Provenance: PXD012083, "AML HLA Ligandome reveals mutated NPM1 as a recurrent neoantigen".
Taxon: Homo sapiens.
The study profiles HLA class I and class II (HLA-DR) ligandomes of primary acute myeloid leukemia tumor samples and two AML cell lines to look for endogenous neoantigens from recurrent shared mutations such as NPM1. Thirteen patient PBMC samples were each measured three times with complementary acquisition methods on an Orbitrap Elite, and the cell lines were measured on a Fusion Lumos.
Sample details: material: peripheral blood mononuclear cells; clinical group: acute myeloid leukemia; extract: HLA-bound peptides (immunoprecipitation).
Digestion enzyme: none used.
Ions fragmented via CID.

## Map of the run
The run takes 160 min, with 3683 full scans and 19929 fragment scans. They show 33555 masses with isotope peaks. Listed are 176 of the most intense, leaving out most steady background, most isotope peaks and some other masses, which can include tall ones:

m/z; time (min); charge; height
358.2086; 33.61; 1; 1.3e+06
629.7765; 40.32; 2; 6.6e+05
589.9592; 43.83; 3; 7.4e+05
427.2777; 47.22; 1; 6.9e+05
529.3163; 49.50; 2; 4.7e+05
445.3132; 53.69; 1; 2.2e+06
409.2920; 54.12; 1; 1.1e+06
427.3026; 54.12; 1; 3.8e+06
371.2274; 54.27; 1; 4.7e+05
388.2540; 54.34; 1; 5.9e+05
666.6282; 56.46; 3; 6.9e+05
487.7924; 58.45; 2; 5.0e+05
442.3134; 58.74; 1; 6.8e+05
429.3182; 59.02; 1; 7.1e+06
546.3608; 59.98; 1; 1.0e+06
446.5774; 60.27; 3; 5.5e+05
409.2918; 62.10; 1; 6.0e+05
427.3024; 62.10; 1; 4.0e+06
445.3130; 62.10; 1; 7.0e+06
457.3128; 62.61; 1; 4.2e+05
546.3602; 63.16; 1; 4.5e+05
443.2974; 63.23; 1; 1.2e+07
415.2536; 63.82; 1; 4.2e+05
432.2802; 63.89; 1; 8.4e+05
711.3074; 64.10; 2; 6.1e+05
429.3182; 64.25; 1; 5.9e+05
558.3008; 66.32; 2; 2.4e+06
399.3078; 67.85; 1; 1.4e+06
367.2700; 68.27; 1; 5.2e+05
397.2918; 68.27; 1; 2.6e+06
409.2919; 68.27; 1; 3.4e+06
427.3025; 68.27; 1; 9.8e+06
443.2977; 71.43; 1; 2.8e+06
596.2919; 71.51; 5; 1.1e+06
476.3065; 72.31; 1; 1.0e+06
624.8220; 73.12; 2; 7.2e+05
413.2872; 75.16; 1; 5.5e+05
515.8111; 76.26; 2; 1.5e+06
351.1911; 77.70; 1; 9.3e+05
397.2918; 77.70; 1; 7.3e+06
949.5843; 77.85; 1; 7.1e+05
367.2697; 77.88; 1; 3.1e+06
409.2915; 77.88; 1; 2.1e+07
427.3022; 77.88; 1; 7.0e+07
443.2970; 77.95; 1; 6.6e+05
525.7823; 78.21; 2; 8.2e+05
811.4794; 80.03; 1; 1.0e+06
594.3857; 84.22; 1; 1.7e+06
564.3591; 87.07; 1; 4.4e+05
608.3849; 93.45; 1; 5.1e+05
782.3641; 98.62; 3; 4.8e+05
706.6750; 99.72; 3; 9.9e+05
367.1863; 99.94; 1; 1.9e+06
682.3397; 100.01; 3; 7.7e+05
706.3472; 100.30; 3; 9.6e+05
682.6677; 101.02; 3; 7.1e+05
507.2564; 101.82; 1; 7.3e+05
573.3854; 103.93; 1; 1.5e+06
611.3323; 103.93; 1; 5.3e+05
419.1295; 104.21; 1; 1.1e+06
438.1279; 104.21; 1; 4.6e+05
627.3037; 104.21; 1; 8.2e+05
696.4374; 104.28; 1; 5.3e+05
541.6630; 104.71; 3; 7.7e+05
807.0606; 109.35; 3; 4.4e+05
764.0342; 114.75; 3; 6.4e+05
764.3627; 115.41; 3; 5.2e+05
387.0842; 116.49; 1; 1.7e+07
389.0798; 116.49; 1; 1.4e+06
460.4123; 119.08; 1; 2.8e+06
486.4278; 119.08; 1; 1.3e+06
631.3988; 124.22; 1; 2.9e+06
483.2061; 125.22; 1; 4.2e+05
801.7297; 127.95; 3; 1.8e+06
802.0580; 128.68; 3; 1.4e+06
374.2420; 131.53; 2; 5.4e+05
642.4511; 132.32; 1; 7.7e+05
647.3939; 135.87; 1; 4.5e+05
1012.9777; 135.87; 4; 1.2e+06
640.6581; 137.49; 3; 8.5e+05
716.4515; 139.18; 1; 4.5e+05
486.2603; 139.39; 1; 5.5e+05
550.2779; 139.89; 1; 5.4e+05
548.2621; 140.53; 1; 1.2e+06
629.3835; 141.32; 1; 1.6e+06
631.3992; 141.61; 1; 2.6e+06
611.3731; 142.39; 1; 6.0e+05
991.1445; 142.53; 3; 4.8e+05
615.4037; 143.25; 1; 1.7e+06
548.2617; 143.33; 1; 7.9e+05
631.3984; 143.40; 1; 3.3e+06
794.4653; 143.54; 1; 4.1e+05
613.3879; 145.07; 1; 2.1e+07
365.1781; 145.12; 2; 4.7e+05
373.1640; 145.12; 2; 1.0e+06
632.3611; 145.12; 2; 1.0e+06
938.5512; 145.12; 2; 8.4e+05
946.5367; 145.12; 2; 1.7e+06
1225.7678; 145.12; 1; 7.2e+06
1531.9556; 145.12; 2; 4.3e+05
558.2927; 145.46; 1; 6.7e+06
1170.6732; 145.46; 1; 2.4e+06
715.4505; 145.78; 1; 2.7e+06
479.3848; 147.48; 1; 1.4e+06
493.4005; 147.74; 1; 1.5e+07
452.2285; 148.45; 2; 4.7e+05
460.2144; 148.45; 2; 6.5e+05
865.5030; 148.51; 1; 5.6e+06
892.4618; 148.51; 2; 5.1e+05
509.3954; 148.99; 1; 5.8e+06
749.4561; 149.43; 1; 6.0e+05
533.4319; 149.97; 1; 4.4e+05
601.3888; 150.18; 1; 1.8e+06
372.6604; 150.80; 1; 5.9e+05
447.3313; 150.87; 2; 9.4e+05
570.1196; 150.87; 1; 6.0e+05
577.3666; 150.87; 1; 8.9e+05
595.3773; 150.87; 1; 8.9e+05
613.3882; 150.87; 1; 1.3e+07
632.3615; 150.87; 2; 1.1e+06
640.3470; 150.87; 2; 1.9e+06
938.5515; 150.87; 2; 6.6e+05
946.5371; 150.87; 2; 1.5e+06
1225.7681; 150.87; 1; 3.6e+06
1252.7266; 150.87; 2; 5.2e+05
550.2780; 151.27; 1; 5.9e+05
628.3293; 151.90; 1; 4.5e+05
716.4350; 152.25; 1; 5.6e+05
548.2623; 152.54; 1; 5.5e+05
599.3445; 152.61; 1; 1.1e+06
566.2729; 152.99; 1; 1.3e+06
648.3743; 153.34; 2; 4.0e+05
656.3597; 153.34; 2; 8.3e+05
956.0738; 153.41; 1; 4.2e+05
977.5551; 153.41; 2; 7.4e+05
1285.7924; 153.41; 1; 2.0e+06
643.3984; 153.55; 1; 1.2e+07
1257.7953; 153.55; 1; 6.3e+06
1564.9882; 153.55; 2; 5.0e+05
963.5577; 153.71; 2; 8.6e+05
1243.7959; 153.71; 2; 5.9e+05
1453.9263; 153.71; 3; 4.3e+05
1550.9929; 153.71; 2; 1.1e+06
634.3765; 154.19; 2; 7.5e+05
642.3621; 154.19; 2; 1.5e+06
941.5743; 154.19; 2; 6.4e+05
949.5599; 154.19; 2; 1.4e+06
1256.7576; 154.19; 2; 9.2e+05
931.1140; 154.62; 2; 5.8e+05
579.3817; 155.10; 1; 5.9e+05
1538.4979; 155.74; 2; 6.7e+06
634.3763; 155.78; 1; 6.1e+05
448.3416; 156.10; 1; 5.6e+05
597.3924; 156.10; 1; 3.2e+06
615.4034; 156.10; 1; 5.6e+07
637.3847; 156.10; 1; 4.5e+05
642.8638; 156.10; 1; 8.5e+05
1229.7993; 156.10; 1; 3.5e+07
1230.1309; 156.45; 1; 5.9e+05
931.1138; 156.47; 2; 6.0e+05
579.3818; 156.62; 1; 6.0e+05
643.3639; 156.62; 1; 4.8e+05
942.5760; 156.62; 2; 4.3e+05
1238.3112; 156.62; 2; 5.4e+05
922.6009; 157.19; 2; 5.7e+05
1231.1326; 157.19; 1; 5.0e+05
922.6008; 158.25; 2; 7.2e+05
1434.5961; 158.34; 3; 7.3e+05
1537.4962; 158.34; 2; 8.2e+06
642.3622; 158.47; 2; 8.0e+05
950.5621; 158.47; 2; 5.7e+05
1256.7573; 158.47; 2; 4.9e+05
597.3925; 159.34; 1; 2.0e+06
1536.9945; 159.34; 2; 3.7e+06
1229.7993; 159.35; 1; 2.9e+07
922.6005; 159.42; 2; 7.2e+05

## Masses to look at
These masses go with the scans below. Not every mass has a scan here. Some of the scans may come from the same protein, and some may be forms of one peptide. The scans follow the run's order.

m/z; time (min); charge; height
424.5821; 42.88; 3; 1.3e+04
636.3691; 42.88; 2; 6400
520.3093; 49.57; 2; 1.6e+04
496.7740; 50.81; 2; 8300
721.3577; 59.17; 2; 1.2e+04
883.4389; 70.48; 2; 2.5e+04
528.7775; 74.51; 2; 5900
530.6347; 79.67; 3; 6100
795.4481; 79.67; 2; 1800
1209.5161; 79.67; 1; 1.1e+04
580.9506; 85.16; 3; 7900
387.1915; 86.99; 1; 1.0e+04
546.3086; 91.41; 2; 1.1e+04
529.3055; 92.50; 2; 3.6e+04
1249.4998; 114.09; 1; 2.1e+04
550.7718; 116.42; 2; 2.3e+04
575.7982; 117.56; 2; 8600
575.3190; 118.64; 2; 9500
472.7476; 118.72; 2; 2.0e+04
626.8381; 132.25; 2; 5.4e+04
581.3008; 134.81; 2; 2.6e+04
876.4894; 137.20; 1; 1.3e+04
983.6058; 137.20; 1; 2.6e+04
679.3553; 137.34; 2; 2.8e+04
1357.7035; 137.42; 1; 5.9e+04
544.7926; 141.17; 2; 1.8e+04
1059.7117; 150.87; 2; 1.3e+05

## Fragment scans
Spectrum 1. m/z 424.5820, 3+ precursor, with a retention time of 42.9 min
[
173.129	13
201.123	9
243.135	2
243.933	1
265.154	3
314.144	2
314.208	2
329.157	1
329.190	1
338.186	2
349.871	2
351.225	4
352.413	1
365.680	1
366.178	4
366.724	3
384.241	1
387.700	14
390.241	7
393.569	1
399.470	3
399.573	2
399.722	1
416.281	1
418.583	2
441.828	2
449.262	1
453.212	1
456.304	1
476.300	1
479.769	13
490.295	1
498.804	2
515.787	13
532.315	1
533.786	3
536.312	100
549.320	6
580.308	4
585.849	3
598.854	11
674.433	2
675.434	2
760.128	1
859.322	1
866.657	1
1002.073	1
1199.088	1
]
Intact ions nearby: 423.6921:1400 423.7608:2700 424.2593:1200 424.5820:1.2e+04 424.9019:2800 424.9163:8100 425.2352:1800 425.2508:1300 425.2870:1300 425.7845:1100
Assignments: {"366.724": "y7++", "479.769": "y9++ +PE", "536.312": "y10++ +L", "585.849": "y11++ +V", "201.123": "b2 +TV", "314.208": "b3 +L", "549.320": "b10++", "598.854": "b11++ +V", "173.129": "a2", "418.583": "precursor-H2O+++"}
Proposed peptides:
#1 TVLPEKRTATVG (very high, 99%)
Protein: Splicing factor 3B subunit 2 (SF3B2, Q13435)

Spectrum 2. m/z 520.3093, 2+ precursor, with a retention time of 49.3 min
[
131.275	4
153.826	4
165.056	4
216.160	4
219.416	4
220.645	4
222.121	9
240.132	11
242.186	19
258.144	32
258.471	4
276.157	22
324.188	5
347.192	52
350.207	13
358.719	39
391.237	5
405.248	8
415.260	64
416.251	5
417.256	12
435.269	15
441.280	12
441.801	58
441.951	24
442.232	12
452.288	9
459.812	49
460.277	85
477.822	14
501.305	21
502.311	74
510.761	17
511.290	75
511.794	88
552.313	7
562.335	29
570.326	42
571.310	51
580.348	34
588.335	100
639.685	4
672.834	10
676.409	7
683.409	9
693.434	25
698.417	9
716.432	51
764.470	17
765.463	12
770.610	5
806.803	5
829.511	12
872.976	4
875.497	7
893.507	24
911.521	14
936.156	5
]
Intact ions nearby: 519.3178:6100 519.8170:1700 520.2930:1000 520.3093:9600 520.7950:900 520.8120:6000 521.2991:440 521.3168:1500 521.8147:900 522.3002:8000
Assignments: {"276.157": "y2 +EK", "347.192": "y3 +A", "460.277": "y4 +L", "588.335": "y5 +Q", "716.432": "y6 +K", "358.719": "y6++", "829.511": "y7 +L", "415.260": "y7++", "324.188": "b3 +[Gln->pyro-Glu]-QVL", "452.288": "b4 +K", "580.348": "b5 +Q", "693.434": "b6 +L", "764.470": "b7 +A", "893.507": "b8 +E", "258.144": "y2-H2O", "570.326": "y5-H2O", "571.310": "y5-NH3", "698.417": "y6-H2O", "350.207": "y6-NH3++", "562.335": "b5-H2O", "676.409": "b6-NH3", "875.497": "b8-H2O", "511.794": "precursor-NH3++", "242.186": "internal-LK", "441.280": "internal-KQLA", "442.232": "internal-QLAE"}
Proposed peptides:
#1 [Gln->pyro-Glu]-QVLKQLAEK (very high, 99%)
Protein: Stathmin-2 (STMN2, Q93045)

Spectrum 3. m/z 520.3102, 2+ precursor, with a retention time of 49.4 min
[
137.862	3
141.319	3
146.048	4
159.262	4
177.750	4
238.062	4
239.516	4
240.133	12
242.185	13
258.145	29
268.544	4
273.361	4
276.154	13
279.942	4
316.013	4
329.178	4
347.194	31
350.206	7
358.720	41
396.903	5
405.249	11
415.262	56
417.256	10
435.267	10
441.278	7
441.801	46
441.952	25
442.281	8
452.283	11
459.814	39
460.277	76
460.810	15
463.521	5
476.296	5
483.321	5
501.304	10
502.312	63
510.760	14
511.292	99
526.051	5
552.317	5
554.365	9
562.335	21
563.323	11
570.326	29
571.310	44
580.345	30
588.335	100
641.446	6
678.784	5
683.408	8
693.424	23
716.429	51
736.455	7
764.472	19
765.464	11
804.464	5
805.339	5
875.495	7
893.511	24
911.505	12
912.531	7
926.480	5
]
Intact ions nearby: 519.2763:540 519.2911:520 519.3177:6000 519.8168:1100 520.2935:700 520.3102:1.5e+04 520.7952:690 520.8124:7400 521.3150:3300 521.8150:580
The same precursor as scan 2 and at about the same time. The peaks in common include scan 2's b8, y2, y3, y4, y5, y6, y6++ and y7++.
Assignments: {"276.154": "y2 +EK", "347.194": "y3 +A", "460.277": "y4 +L", "588.335": "y5 +Q", "716.429": "y6 +K", "358.720": "y6++", "415.262": "y7++ +L", "452.283": "b4", "580.345": "b5 +Q", "693.424": "b6 +L", "764.472": "b7 +A", "893.511": "b8 +E", "258.145": "y2-H2O", "329.178": "y3-H2O", "570.326": "y5-H2O", "571.310": "y5-NH3", "350.206": "y6-NH3++", "435.267": "b4-NH3", "562.335": "b5-H2O", "563.323": "b5-NH3", "875.495": "b8-H2O", "242.185": "internal-LK"}
Proposed peptides:
#1 [Gln->pyro-Glu]-QVLKQLAEK (very high, 99%)
Protein: Stathmin-2 (STMN2, Q93045)

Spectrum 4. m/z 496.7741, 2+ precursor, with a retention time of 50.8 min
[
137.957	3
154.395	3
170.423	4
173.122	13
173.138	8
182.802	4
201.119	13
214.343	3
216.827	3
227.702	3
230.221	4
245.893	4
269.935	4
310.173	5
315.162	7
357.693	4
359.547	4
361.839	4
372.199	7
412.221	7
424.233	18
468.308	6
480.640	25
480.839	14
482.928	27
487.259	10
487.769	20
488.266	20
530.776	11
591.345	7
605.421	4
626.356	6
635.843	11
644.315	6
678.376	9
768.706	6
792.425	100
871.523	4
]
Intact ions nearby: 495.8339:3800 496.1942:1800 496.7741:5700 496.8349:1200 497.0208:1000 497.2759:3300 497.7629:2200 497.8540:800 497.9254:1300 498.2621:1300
Assignments: {"310.173": "y2 +YK", "591.345": "y5 +PAI", "678.376": "y6 +S", "792.425": "y7 +N", "201.119": "b2 +TV", "315.162": "b3 +N", "487.769": "precursor-H2O++"}
Proposed peptides:
#1 TVNSPAIYK (high, 90%)
Protein: Probable U3 small nucleolar RNA-associated protein 11 (UTP11, Q9Y3A2)

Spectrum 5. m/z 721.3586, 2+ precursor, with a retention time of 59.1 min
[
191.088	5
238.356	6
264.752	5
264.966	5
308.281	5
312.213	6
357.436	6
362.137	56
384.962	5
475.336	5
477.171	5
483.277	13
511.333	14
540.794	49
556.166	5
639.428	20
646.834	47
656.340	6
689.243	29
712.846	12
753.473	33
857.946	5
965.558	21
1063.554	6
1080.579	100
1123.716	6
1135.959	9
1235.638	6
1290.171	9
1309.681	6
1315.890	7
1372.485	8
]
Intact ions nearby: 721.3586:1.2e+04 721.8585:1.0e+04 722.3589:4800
Assignments: {"362.137": "y3 +PDM", "477.171": "y4 +D", "689.243": "y6 +PD", "511.333": "b4", "639.428": "b5 +K", "753.473": "b6 +N", "965.558": "b8 +PD", "483.277": "b8++", "1080.579": "b9 +D", "540.794": "b9++", "646.834": "b11++ +PD", "1063.554": "b9-NH3", "712.846": "precursor-NH3++"}
Proposed peptides:
#1 RQILKNPDDPDM (very high, 99%)
Protein: Filaggrin (FLG, P20930), a common contaminant

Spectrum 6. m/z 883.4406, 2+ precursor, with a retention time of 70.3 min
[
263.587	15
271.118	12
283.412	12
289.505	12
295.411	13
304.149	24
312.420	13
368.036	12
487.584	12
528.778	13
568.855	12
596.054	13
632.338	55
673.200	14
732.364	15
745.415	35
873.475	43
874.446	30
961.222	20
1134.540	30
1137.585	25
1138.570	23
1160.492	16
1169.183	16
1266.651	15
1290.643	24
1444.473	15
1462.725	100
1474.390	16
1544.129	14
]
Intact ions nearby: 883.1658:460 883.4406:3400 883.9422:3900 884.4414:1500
Assignments: {"304.149": "y3 +PTS", "632.338": "y6 +RTA", "745.415": "y7 +I", "873.475": "y8 +Q", "1137.585": "y10 +TY", "1134.540": "b11", "1290.643": "b12 +R", "1462.725": "b14 +TA"}
Proposed peptides:
#1 AASGDVQTYQIRTAPTS (high, 90%)
Protein: Cyclic AMP-responsive element-binding protein 1 (CREB1, P16220)

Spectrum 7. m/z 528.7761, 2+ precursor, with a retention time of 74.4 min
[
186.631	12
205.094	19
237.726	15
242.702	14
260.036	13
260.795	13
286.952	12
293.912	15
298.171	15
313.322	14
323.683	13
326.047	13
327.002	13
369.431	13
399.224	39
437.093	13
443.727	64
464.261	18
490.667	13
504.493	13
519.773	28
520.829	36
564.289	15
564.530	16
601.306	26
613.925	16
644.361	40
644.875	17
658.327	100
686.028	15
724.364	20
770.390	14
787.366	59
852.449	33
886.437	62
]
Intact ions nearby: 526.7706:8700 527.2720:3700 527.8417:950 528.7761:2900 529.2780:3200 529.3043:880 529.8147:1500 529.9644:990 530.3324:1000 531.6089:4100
Assignments: {"205.094": "y1 +W", "601.306": "y5", "658.327": "y6 +G", "787.366": "y7 +E", "886.437": "y8 +V", "443.727": "y8++", "399.224": "b4", "724.364": "b8", "852.449": "b9 +K", "519.773": "precursor-H2O++"}
Proposed peptides:
#1 VAVEGPNGKW (very high, 99%)
Protein: Neuroblast differentiation-associated protein AHNAK (AHNAK, Q09666)

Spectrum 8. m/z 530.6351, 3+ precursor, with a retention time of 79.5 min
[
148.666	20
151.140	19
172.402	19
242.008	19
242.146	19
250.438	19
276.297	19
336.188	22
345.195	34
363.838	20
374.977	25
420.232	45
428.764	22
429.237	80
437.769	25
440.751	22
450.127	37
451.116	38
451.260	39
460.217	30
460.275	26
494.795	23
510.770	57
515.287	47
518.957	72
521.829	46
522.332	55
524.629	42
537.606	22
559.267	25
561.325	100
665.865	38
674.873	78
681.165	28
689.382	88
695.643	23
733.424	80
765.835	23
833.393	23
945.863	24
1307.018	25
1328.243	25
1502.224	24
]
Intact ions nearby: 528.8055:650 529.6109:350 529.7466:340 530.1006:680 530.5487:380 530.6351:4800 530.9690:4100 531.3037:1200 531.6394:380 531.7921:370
Assignments: {"460.275": "y4", "561.325": "y5 +T", "689.382": "y6 +Q", "345.195": "y6++", "429.237": "y8++ +PA", "510.770": "y9++ +Y", "674.873": "y12++ +KLS", "242.146": "b2 +LQ", "733.424": "b6", "451.260": "b8++ +PA", "515.287": "b9++ +Q", "336.188": "y6-H2O++", "420.232": "y8-H2O++", "665.865": "y12-H2O++", "524.629": "precursor-H2O+++", "460.217": "internal-YPAQ"}
Proposed peptides:
#1 LQKLSYPAQTLKAE (high, 90%)
Protein: Major facilitator superfamily domain-containing protein 10 (MFSD10, Q14728)

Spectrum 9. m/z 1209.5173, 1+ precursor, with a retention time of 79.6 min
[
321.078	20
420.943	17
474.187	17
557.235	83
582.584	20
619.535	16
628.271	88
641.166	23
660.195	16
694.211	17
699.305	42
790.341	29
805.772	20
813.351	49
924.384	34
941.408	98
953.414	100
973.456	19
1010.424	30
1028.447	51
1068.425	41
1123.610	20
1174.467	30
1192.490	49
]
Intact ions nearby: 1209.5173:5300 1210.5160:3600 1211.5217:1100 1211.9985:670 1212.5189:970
Assignments: {"790.341": "y7", "953.414": "y8 +Y", "1068.425": "y9 +D", "557.235": "b4", "628.271": "b5 +A", "699.305": "b6 +A", "813.351": "b7 +N", "941.408": "b8 +Q", "1028.447": "b9 +S", "924.384": "b8-NH3", "1010.424": "b9-H2O", "1192.490": "precursor-NH3"}
Proposed peptides:
#1 [Acetyl]-VDYHAANQSY (very high, 99%)
Protein: Alpha-actinin-4 (ACTN4, O43707)

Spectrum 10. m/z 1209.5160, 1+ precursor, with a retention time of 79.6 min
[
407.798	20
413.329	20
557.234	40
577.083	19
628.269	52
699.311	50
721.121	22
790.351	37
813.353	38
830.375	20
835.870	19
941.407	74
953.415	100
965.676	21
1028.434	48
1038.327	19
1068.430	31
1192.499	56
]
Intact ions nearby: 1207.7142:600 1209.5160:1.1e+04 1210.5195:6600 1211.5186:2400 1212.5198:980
The same precursor as scan 9 and at about the same time. Recurring here: that scan's b5, b6, b7, b8, b9, y7, y8 and y9.
Assignments: {"790.351": "y7", "953.415": "y8 +Y", "1068.430": "y9 +D", "557.234": "b4", "628.269": "b5 +A", "699.311": "b6 +A", "813.353": "b7 +N", "941.407": "b8 +Q", "1028.434": "b9 +S", "1192.499": "precursor-NH3"}
Proposed peptides:
#1 [Acetyl]-VDYHAANQSY (very high, 99%)
Protein: Alpha-actinin-4 (ACTN4, O43707)

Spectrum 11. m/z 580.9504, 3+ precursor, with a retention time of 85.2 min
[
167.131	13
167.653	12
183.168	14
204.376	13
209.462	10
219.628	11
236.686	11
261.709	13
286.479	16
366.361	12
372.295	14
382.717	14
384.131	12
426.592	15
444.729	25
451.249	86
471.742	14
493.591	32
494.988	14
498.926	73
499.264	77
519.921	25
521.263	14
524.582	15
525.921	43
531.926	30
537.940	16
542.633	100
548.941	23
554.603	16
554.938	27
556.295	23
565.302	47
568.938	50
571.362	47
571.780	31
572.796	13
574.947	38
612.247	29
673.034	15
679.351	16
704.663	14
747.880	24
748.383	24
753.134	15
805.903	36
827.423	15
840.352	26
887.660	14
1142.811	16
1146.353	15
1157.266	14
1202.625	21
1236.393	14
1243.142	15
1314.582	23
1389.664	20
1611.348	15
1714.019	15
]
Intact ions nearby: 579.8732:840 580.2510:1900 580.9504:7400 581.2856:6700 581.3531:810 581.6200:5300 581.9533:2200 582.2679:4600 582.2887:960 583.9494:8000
Assignments: {"382.717": "y6++", "451.249": "y7++ +H", "565.302": "y9++ +ID", "679.351": "y11++ +LD", "747.880": "y12++ +H", "498.926": "y12+++", "384.131": "b3 +MDH", "612.247": "b5 +LD", "840.352": "b7 +ID", "556.295": "y9-H2O++", "574.947": "precursor-H2O+++", "499.264": "y12+++ isotope", "748.383": "y12++ isotope"}
Proposed peptides:
#1 MDHLDIDHNKKIDF (high, 90%)
Protein: Filaggrin (FLG, P20930), a common contaminant

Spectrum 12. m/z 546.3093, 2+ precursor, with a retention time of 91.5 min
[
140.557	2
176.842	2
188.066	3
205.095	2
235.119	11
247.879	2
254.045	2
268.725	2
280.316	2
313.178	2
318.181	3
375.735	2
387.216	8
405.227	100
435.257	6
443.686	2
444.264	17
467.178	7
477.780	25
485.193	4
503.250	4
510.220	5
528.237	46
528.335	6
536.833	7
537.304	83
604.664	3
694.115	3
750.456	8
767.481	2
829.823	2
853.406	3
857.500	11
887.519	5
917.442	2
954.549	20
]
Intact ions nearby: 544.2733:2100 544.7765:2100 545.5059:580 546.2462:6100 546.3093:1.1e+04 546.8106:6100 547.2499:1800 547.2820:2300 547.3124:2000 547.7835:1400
Assignments: {"205.095": "y1 +W", "318.181": "y2 +L", "857.500": "y8", "954.549": "y9 +P", "477.780": "y9++", "235.119": "b2 +HP", "887.519": "b9", "444.264": "b9++", "435.257": "b9-H2O++", "537.304": "precursor-H2O++"}
Proposed peptides:
#1 HPARLGAALW (high, 90%)
Protein: Protein tyrosine phosphatase receptor type C-associated protein (PTPRCAP, Q14761)

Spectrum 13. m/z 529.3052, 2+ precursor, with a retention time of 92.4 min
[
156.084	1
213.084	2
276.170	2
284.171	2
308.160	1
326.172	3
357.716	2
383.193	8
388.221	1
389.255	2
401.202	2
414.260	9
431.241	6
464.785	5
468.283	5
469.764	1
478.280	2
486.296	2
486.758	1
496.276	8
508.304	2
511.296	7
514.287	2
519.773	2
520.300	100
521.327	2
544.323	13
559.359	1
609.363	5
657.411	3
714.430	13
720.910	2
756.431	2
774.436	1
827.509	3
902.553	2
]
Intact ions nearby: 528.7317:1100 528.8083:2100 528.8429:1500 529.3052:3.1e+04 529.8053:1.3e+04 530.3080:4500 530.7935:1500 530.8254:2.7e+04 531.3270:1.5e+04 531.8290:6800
Assignments: {"284.171": "y2 +KH", "431.241": "y3 +F", "544.323": "y4 +I", "657.411": "y5 +I", "714.430": "y6 +G", "357.716": "y6++", "827.509": "y7 +I", "414.260": "y7++", "464.785": "y8++ +T", "401.202": "b4", "514.287": "b5 +I", "774.436": "b7 +IF", "213.084": "b2-H2O", "326.172": "b3-H2O", "383.193": "b4-H2O", "496.276": "b5-H2O", "609.363": "b6-H2O", "756.431": "b7-H2O", "520.300": "precursor-H2O++", "276.170": "internal-FK", "389.255": "internal-IFK"}
Proposed peptides:
#1 ETIGIIFKH (very high, 99%)
Protein: Phosphatidylinositol 4,5-bisphosphate 3-kinase catalytic subunit gamma isoform (PIK3CG, P48736)

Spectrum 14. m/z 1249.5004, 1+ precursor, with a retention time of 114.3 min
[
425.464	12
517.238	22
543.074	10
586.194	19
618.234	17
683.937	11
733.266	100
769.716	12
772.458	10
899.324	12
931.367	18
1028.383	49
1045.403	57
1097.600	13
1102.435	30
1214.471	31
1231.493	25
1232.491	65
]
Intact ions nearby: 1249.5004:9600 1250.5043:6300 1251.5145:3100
Assignments: {"517.238": "y4", "1102.435": "y9", "618.234": "b5", "733.266": "b6 +D", "931.367": "b8 +PT", "1045.403": "b9 +N", "1028.383": "b9-NH3", "1231.493": "precursor-H2O", "1232.491": "precursor-NH3", "586.194": "internal-PEEDD"}
Proposed peptides:
#1 FPEEDDPTNW (very high, 99%)
Protein: Neutrophil cytosol factor 4 (NCF4, Q15080)

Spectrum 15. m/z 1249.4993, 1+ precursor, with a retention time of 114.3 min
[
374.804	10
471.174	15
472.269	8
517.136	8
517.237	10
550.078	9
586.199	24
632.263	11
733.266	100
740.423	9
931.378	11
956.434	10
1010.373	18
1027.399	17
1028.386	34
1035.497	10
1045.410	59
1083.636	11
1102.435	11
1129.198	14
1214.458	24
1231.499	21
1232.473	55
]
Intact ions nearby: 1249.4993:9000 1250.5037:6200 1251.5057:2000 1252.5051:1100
Same precursor as scan 14 and at about the same time. The peaks in common include scan 14's b6, b8, b9, y4 and y9.
Assignments: {"517.237": "y4", "632.263": "y5 +D", "1102.435": "y9", "733.266": "b6", "931.378": "b8 +PT", "1045.410": "b9 +N", "1027.399": "b9-H2O", "1028.386": "b9-NH3", "1231.499": "precursor-H2O", "1232.473": "precursor-NH3", "471.174": "internal-PEED", "586.199": "internal-PEEDD"}
Proposed peptides:
#1 FPEEDDPTNW (very high, 99%)
Protein: Neutrophil cytosol factor 4 (NCF4, Q15080)

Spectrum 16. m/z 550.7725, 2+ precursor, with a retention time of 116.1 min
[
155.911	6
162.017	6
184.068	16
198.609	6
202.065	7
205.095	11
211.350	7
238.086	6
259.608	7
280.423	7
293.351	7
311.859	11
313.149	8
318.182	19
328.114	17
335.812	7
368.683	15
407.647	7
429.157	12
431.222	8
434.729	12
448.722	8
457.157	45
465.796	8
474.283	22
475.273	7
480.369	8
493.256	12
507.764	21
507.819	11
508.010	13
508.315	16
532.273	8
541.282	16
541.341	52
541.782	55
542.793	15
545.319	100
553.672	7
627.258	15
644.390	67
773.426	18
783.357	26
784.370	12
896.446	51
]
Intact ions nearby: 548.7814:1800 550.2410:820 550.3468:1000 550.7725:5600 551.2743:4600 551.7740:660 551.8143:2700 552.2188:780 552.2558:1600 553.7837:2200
Assignments: {"205.095": "y1 +W", "318.182": "y2 +L", "474.283": "y3 +R", "545.319": "y4 +A", "644.390": "y5 +V", "773.426": "y6 +E", "493.256": "y8++ +PD", "328.114": "b3 +DPD", "457.157": "b4 +E", "627.258": "b6 +VA", "783.357": "b7 +R", "896.446": "b8 +L", "448.722": "b8++"}
Proposed peptides:
#1 DPDEVARLW (very high, 99%)
Protein: ETS domain-containing transcription factor ERF-like (ERFL, A0A1W2PQ73) (or a close relative)

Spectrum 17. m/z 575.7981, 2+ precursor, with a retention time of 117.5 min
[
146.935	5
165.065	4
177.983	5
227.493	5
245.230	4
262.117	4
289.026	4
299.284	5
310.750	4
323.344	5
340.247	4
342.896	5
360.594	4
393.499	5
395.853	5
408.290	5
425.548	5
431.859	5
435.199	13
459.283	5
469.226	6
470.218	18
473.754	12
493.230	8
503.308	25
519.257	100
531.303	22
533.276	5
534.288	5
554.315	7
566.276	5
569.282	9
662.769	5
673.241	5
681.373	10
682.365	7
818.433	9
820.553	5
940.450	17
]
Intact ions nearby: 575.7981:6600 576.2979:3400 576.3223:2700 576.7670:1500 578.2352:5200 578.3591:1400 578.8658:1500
Assignments: {"262.117": "y2 +GW", "470.218": "y4 +HA", "569.282": "y5 +V", "682.365": "y6 +L", "940.450": "y8 +EE", "519.257": "y9++ +P", "469.226": "b4", "681.373": "b6 +LV", "818.433": "b7 +H", "473.754": "b9++ +AG"}
Proposed peptides:
#1 LPEELVHAGW (very high, 99%)
Protein: mRNA (2'-O-methyladenosine-N(6)-)-methyltransferase (PCIF1, Q9H4Z3)

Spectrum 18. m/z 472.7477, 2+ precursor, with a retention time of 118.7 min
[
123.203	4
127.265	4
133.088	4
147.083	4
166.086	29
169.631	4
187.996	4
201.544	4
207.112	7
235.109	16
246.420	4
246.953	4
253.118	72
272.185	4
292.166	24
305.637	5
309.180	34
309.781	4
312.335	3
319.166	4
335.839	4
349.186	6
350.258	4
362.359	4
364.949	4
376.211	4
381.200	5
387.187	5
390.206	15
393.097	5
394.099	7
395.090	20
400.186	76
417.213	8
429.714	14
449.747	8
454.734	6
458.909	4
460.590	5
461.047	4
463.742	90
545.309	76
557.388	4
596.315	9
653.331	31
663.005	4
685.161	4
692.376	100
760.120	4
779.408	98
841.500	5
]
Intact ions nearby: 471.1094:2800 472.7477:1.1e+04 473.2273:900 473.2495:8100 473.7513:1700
Assignments: {"166.086": "y1 +F", "253.118": "y2 +S", "400.186": "y3 +F", "596.315": "y5 +PV", "653.331": "y6 +G", "292.166": "b2 +KY", "349.186": "b3 +G", "545.309": "b5 +PV", "692.376": "b6 +F", "779.408": "b7 +S", "390.206": "b7++", "235.109": "y2-H2O", "381.200": "b7-H2O++", "463.742": "precursor-H2O++", "417.213": "internal-YGPV"}
Proposed peptides:
#1 KYGPVFSF (very high, 98%)
Protein: Lanosterol 14-alpha demethylase (CYP51A1, Q16850)

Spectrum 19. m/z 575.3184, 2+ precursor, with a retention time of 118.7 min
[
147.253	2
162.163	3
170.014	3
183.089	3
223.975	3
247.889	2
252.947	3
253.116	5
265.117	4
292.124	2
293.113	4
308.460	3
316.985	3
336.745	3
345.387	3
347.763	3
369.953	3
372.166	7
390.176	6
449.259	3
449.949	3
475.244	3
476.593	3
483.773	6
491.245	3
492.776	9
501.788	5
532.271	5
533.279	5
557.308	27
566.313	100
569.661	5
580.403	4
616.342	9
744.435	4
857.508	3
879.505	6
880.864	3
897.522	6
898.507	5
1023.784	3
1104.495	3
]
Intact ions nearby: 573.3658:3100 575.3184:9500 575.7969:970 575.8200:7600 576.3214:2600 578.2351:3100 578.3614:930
Assignments: {"253.116": "y2 +SF", "390.176": "y3 +H", "616.342": "y5 +LL", "744.435": "y6 +K", "857.508": "y7 +L", "293.113": "b2 +EY", "897.522": "b7", "449.259": "b7++", "492.776": "b8++ +S", "372.166": "y3-H2O", "501.788": "y8-H2O++", "879.505": "b7-H2O", "483.773": "b8-H2O++", "265.117": "a2", "566.313": "precursor-H2O++"}
Proposed peptides:
#1 EYLKLLHSF (very high, 99%)
Protein: Sterol regulatory element-binding protein 2 (SREBF2, Q12772)

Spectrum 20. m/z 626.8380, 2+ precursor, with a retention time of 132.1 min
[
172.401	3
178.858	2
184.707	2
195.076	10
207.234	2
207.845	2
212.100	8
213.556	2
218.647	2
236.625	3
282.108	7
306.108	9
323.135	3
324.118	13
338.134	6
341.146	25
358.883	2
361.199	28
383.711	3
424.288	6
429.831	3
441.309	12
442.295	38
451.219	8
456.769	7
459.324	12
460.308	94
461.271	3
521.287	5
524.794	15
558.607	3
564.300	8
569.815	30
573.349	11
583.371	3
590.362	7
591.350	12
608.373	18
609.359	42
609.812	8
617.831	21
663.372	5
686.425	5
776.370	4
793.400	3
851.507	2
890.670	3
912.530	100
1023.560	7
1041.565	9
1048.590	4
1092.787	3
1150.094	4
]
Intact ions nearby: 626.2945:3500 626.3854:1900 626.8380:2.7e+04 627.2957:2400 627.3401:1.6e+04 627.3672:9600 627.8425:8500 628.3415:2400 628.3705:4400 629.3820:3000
Assignments: {"361.199": "y2 +RW", "573.349": "y4 +LV", "686.425": "y5 +L", "912.530": "y7 +PE", "456.769": "y7++", "1041.565": "y8 +E", "521.287": "y8++", "569.815": "y9++ +P", "212.100": "b2 +NP", "341.146": "b3 +E", "793.400": "b7", "1048.590": "b9 +VR", "524.794": "b9++", "1023.560": "y8-H2O", "195.076": "b2-NH3", "323.135": "b3-H2O", "324.118": "b3-NH3", "776.370": "b7-NH3", "617.831": "precursor-H2O++"}
Proposed peptides:
#1 NPEPELLVRW (very high, 99%)
Protein: Neutral alpha-glucosidase AB (GANAB, Q14697)

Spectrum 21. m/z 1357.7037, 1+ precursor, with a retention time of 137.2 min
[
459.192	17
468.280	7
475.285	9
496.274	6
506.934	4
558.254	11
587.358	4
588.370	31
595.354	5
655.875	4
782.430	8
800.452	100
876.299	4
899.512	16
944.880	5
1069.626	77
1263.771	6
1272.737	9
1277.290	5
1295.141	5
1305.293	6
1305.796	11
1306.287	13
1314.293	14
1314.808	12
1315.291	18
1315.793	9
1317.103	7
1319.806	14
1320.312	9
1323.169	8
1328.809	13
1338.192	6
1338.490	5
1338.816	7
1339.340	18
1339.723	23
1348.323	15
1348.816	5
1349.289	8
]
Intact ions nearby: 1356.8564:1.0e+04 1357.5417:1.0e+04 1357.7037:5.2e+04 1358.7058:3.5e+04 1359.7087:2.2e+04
Assignments: {"475.285": "y5", "588.370": "y6 +I", "800.452": "y8 +PD", "899.512": "y9 +V", "1069.626": "y11 +GI", "459.192": "b4", "558.254": "b5 +V", "782.430": "y8-H2O", "496.274": "internal-PDIAV"}
Proposed peptides:
#1 [Acetyl]-MDGIVPDIAVGTK (high, 90%)
Protein: Polypyrimidine tract-binding protein 1 (PTBP1, P26599)

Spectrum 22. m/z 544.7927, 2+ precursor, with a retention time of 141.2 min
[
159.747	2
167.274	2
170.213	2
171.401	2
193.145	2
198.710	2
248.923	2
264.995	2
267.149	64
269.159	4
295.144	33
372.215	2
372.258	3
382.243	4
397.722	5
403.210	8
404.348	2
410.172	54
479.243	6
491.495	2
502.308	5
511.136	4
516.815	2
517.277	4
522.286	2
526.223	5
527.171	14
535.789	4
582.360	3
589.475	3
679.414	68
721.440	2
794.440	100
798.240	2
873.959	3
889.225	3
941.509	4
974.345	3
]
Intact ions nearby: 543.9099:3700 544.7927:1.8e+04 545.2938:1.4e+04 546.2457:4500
Assignments: {"269.159": "y2 +HL", "382.243": "y3 +L", "582.360": "y5 +SL", "679.414": "y6 +P", "794.440": "y7 +D", "397.722": "y7++", "941.509": "y8 +F", "295.144": "b2 +FF", "410.172": "b3 +D", "479.243": "b8++", "267.149": "a2", "535.789": "precursor-H2O++"}
Proposed peptides:
#1 FFDPSLLHL (very high, 99%)
Protein: GPI-anchor transamidase component PIGS (PIGS, Q96S52)

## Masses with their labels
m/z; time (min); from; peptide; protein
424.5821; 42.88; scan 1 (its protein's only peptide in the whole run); TVLPEKRTATVG; SF3B2 (rests on one peptide)
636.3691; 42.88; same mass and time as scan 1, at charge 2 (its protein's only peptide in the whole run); TVLPEKRTATVG; SF3B2 (rests on one peptide)
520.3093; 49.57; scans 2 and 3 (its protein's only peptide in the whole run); [Gln->pyro-Glu]-QVLKQLAEK; STMN2 (rests on one peptide)
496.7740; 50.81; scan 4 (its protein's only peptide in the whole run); TVNSPAIYK; UTP11 (rests on one peptide)
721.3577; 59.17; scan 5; RQILKNPDDPDM; FLG, a contaminant
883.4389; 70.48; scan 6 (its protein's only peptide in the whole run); AASGDVQTYQIRTAPTS; CREB1 (rests on one peptide)
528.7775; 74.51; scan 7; VAVEGPNGKW; AHNAK
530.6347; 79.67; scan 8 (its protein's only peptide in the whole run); LQKLSYPAQTLKAE; MFSD10 (rests on one peptide)
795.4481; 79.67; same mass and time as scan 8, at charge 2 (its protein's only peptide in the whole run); LQKLSYPAQTLKAE; MFSD10 (rests on one peptide)
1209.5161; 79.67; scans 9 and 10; [Acetyl]-VDYHAANQSY; ACTN4
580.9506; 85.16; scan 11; MDHLDIDHNKKIDF; FLG, a contaminant
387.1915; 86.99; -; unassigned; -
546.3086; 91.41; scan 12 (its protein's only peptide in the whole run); HPARLGAALW; PTPRCAP (rests on one peptide)
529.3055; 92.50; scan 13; ETIGIIFKH; PIK3CG
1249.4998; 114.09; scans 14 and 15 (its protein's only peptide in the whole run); FPEEDDPTNW; NCF4 (rests on one peptide)
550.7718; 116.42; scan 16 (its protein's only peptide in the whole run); DPDEVARLW; ERFL (or a close relative) (rests on one peptide)
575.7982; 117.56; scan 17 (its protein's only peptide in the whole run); LPEELVHAGW; PCIF1 (rests on one peptide)
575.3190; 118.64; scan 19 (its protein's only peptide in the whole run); EYLKLLHSF; SREBF2 (rests on one peptide)
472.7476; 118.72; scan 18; KYGPVFSF; CYP51A1
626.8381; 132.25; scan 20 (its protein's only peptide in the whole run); NPEPELLVRW; GANAB (rests on one peptide)
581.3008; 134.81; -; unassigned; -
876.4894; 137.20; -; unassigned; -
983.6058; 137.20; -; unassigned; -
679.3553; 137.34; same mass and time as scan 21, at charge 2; [Acetyl]-MDGIVPDIAVGTK; PTBP1
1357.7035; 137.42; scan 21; [Acetyl]-MDGIVPDIAVGTK; PTBP1
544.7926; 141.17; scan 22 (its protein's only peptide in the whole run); FFDPSLLHL; PIGS (rests on one peptide)
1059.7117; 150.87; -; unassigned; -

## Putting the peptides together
- Scans 5 and 11: 2 peptides of Filaggrin (FLG, P20930), a common contaminant. These scans cover residues 42-53 and 58-71 of its 4061 residues.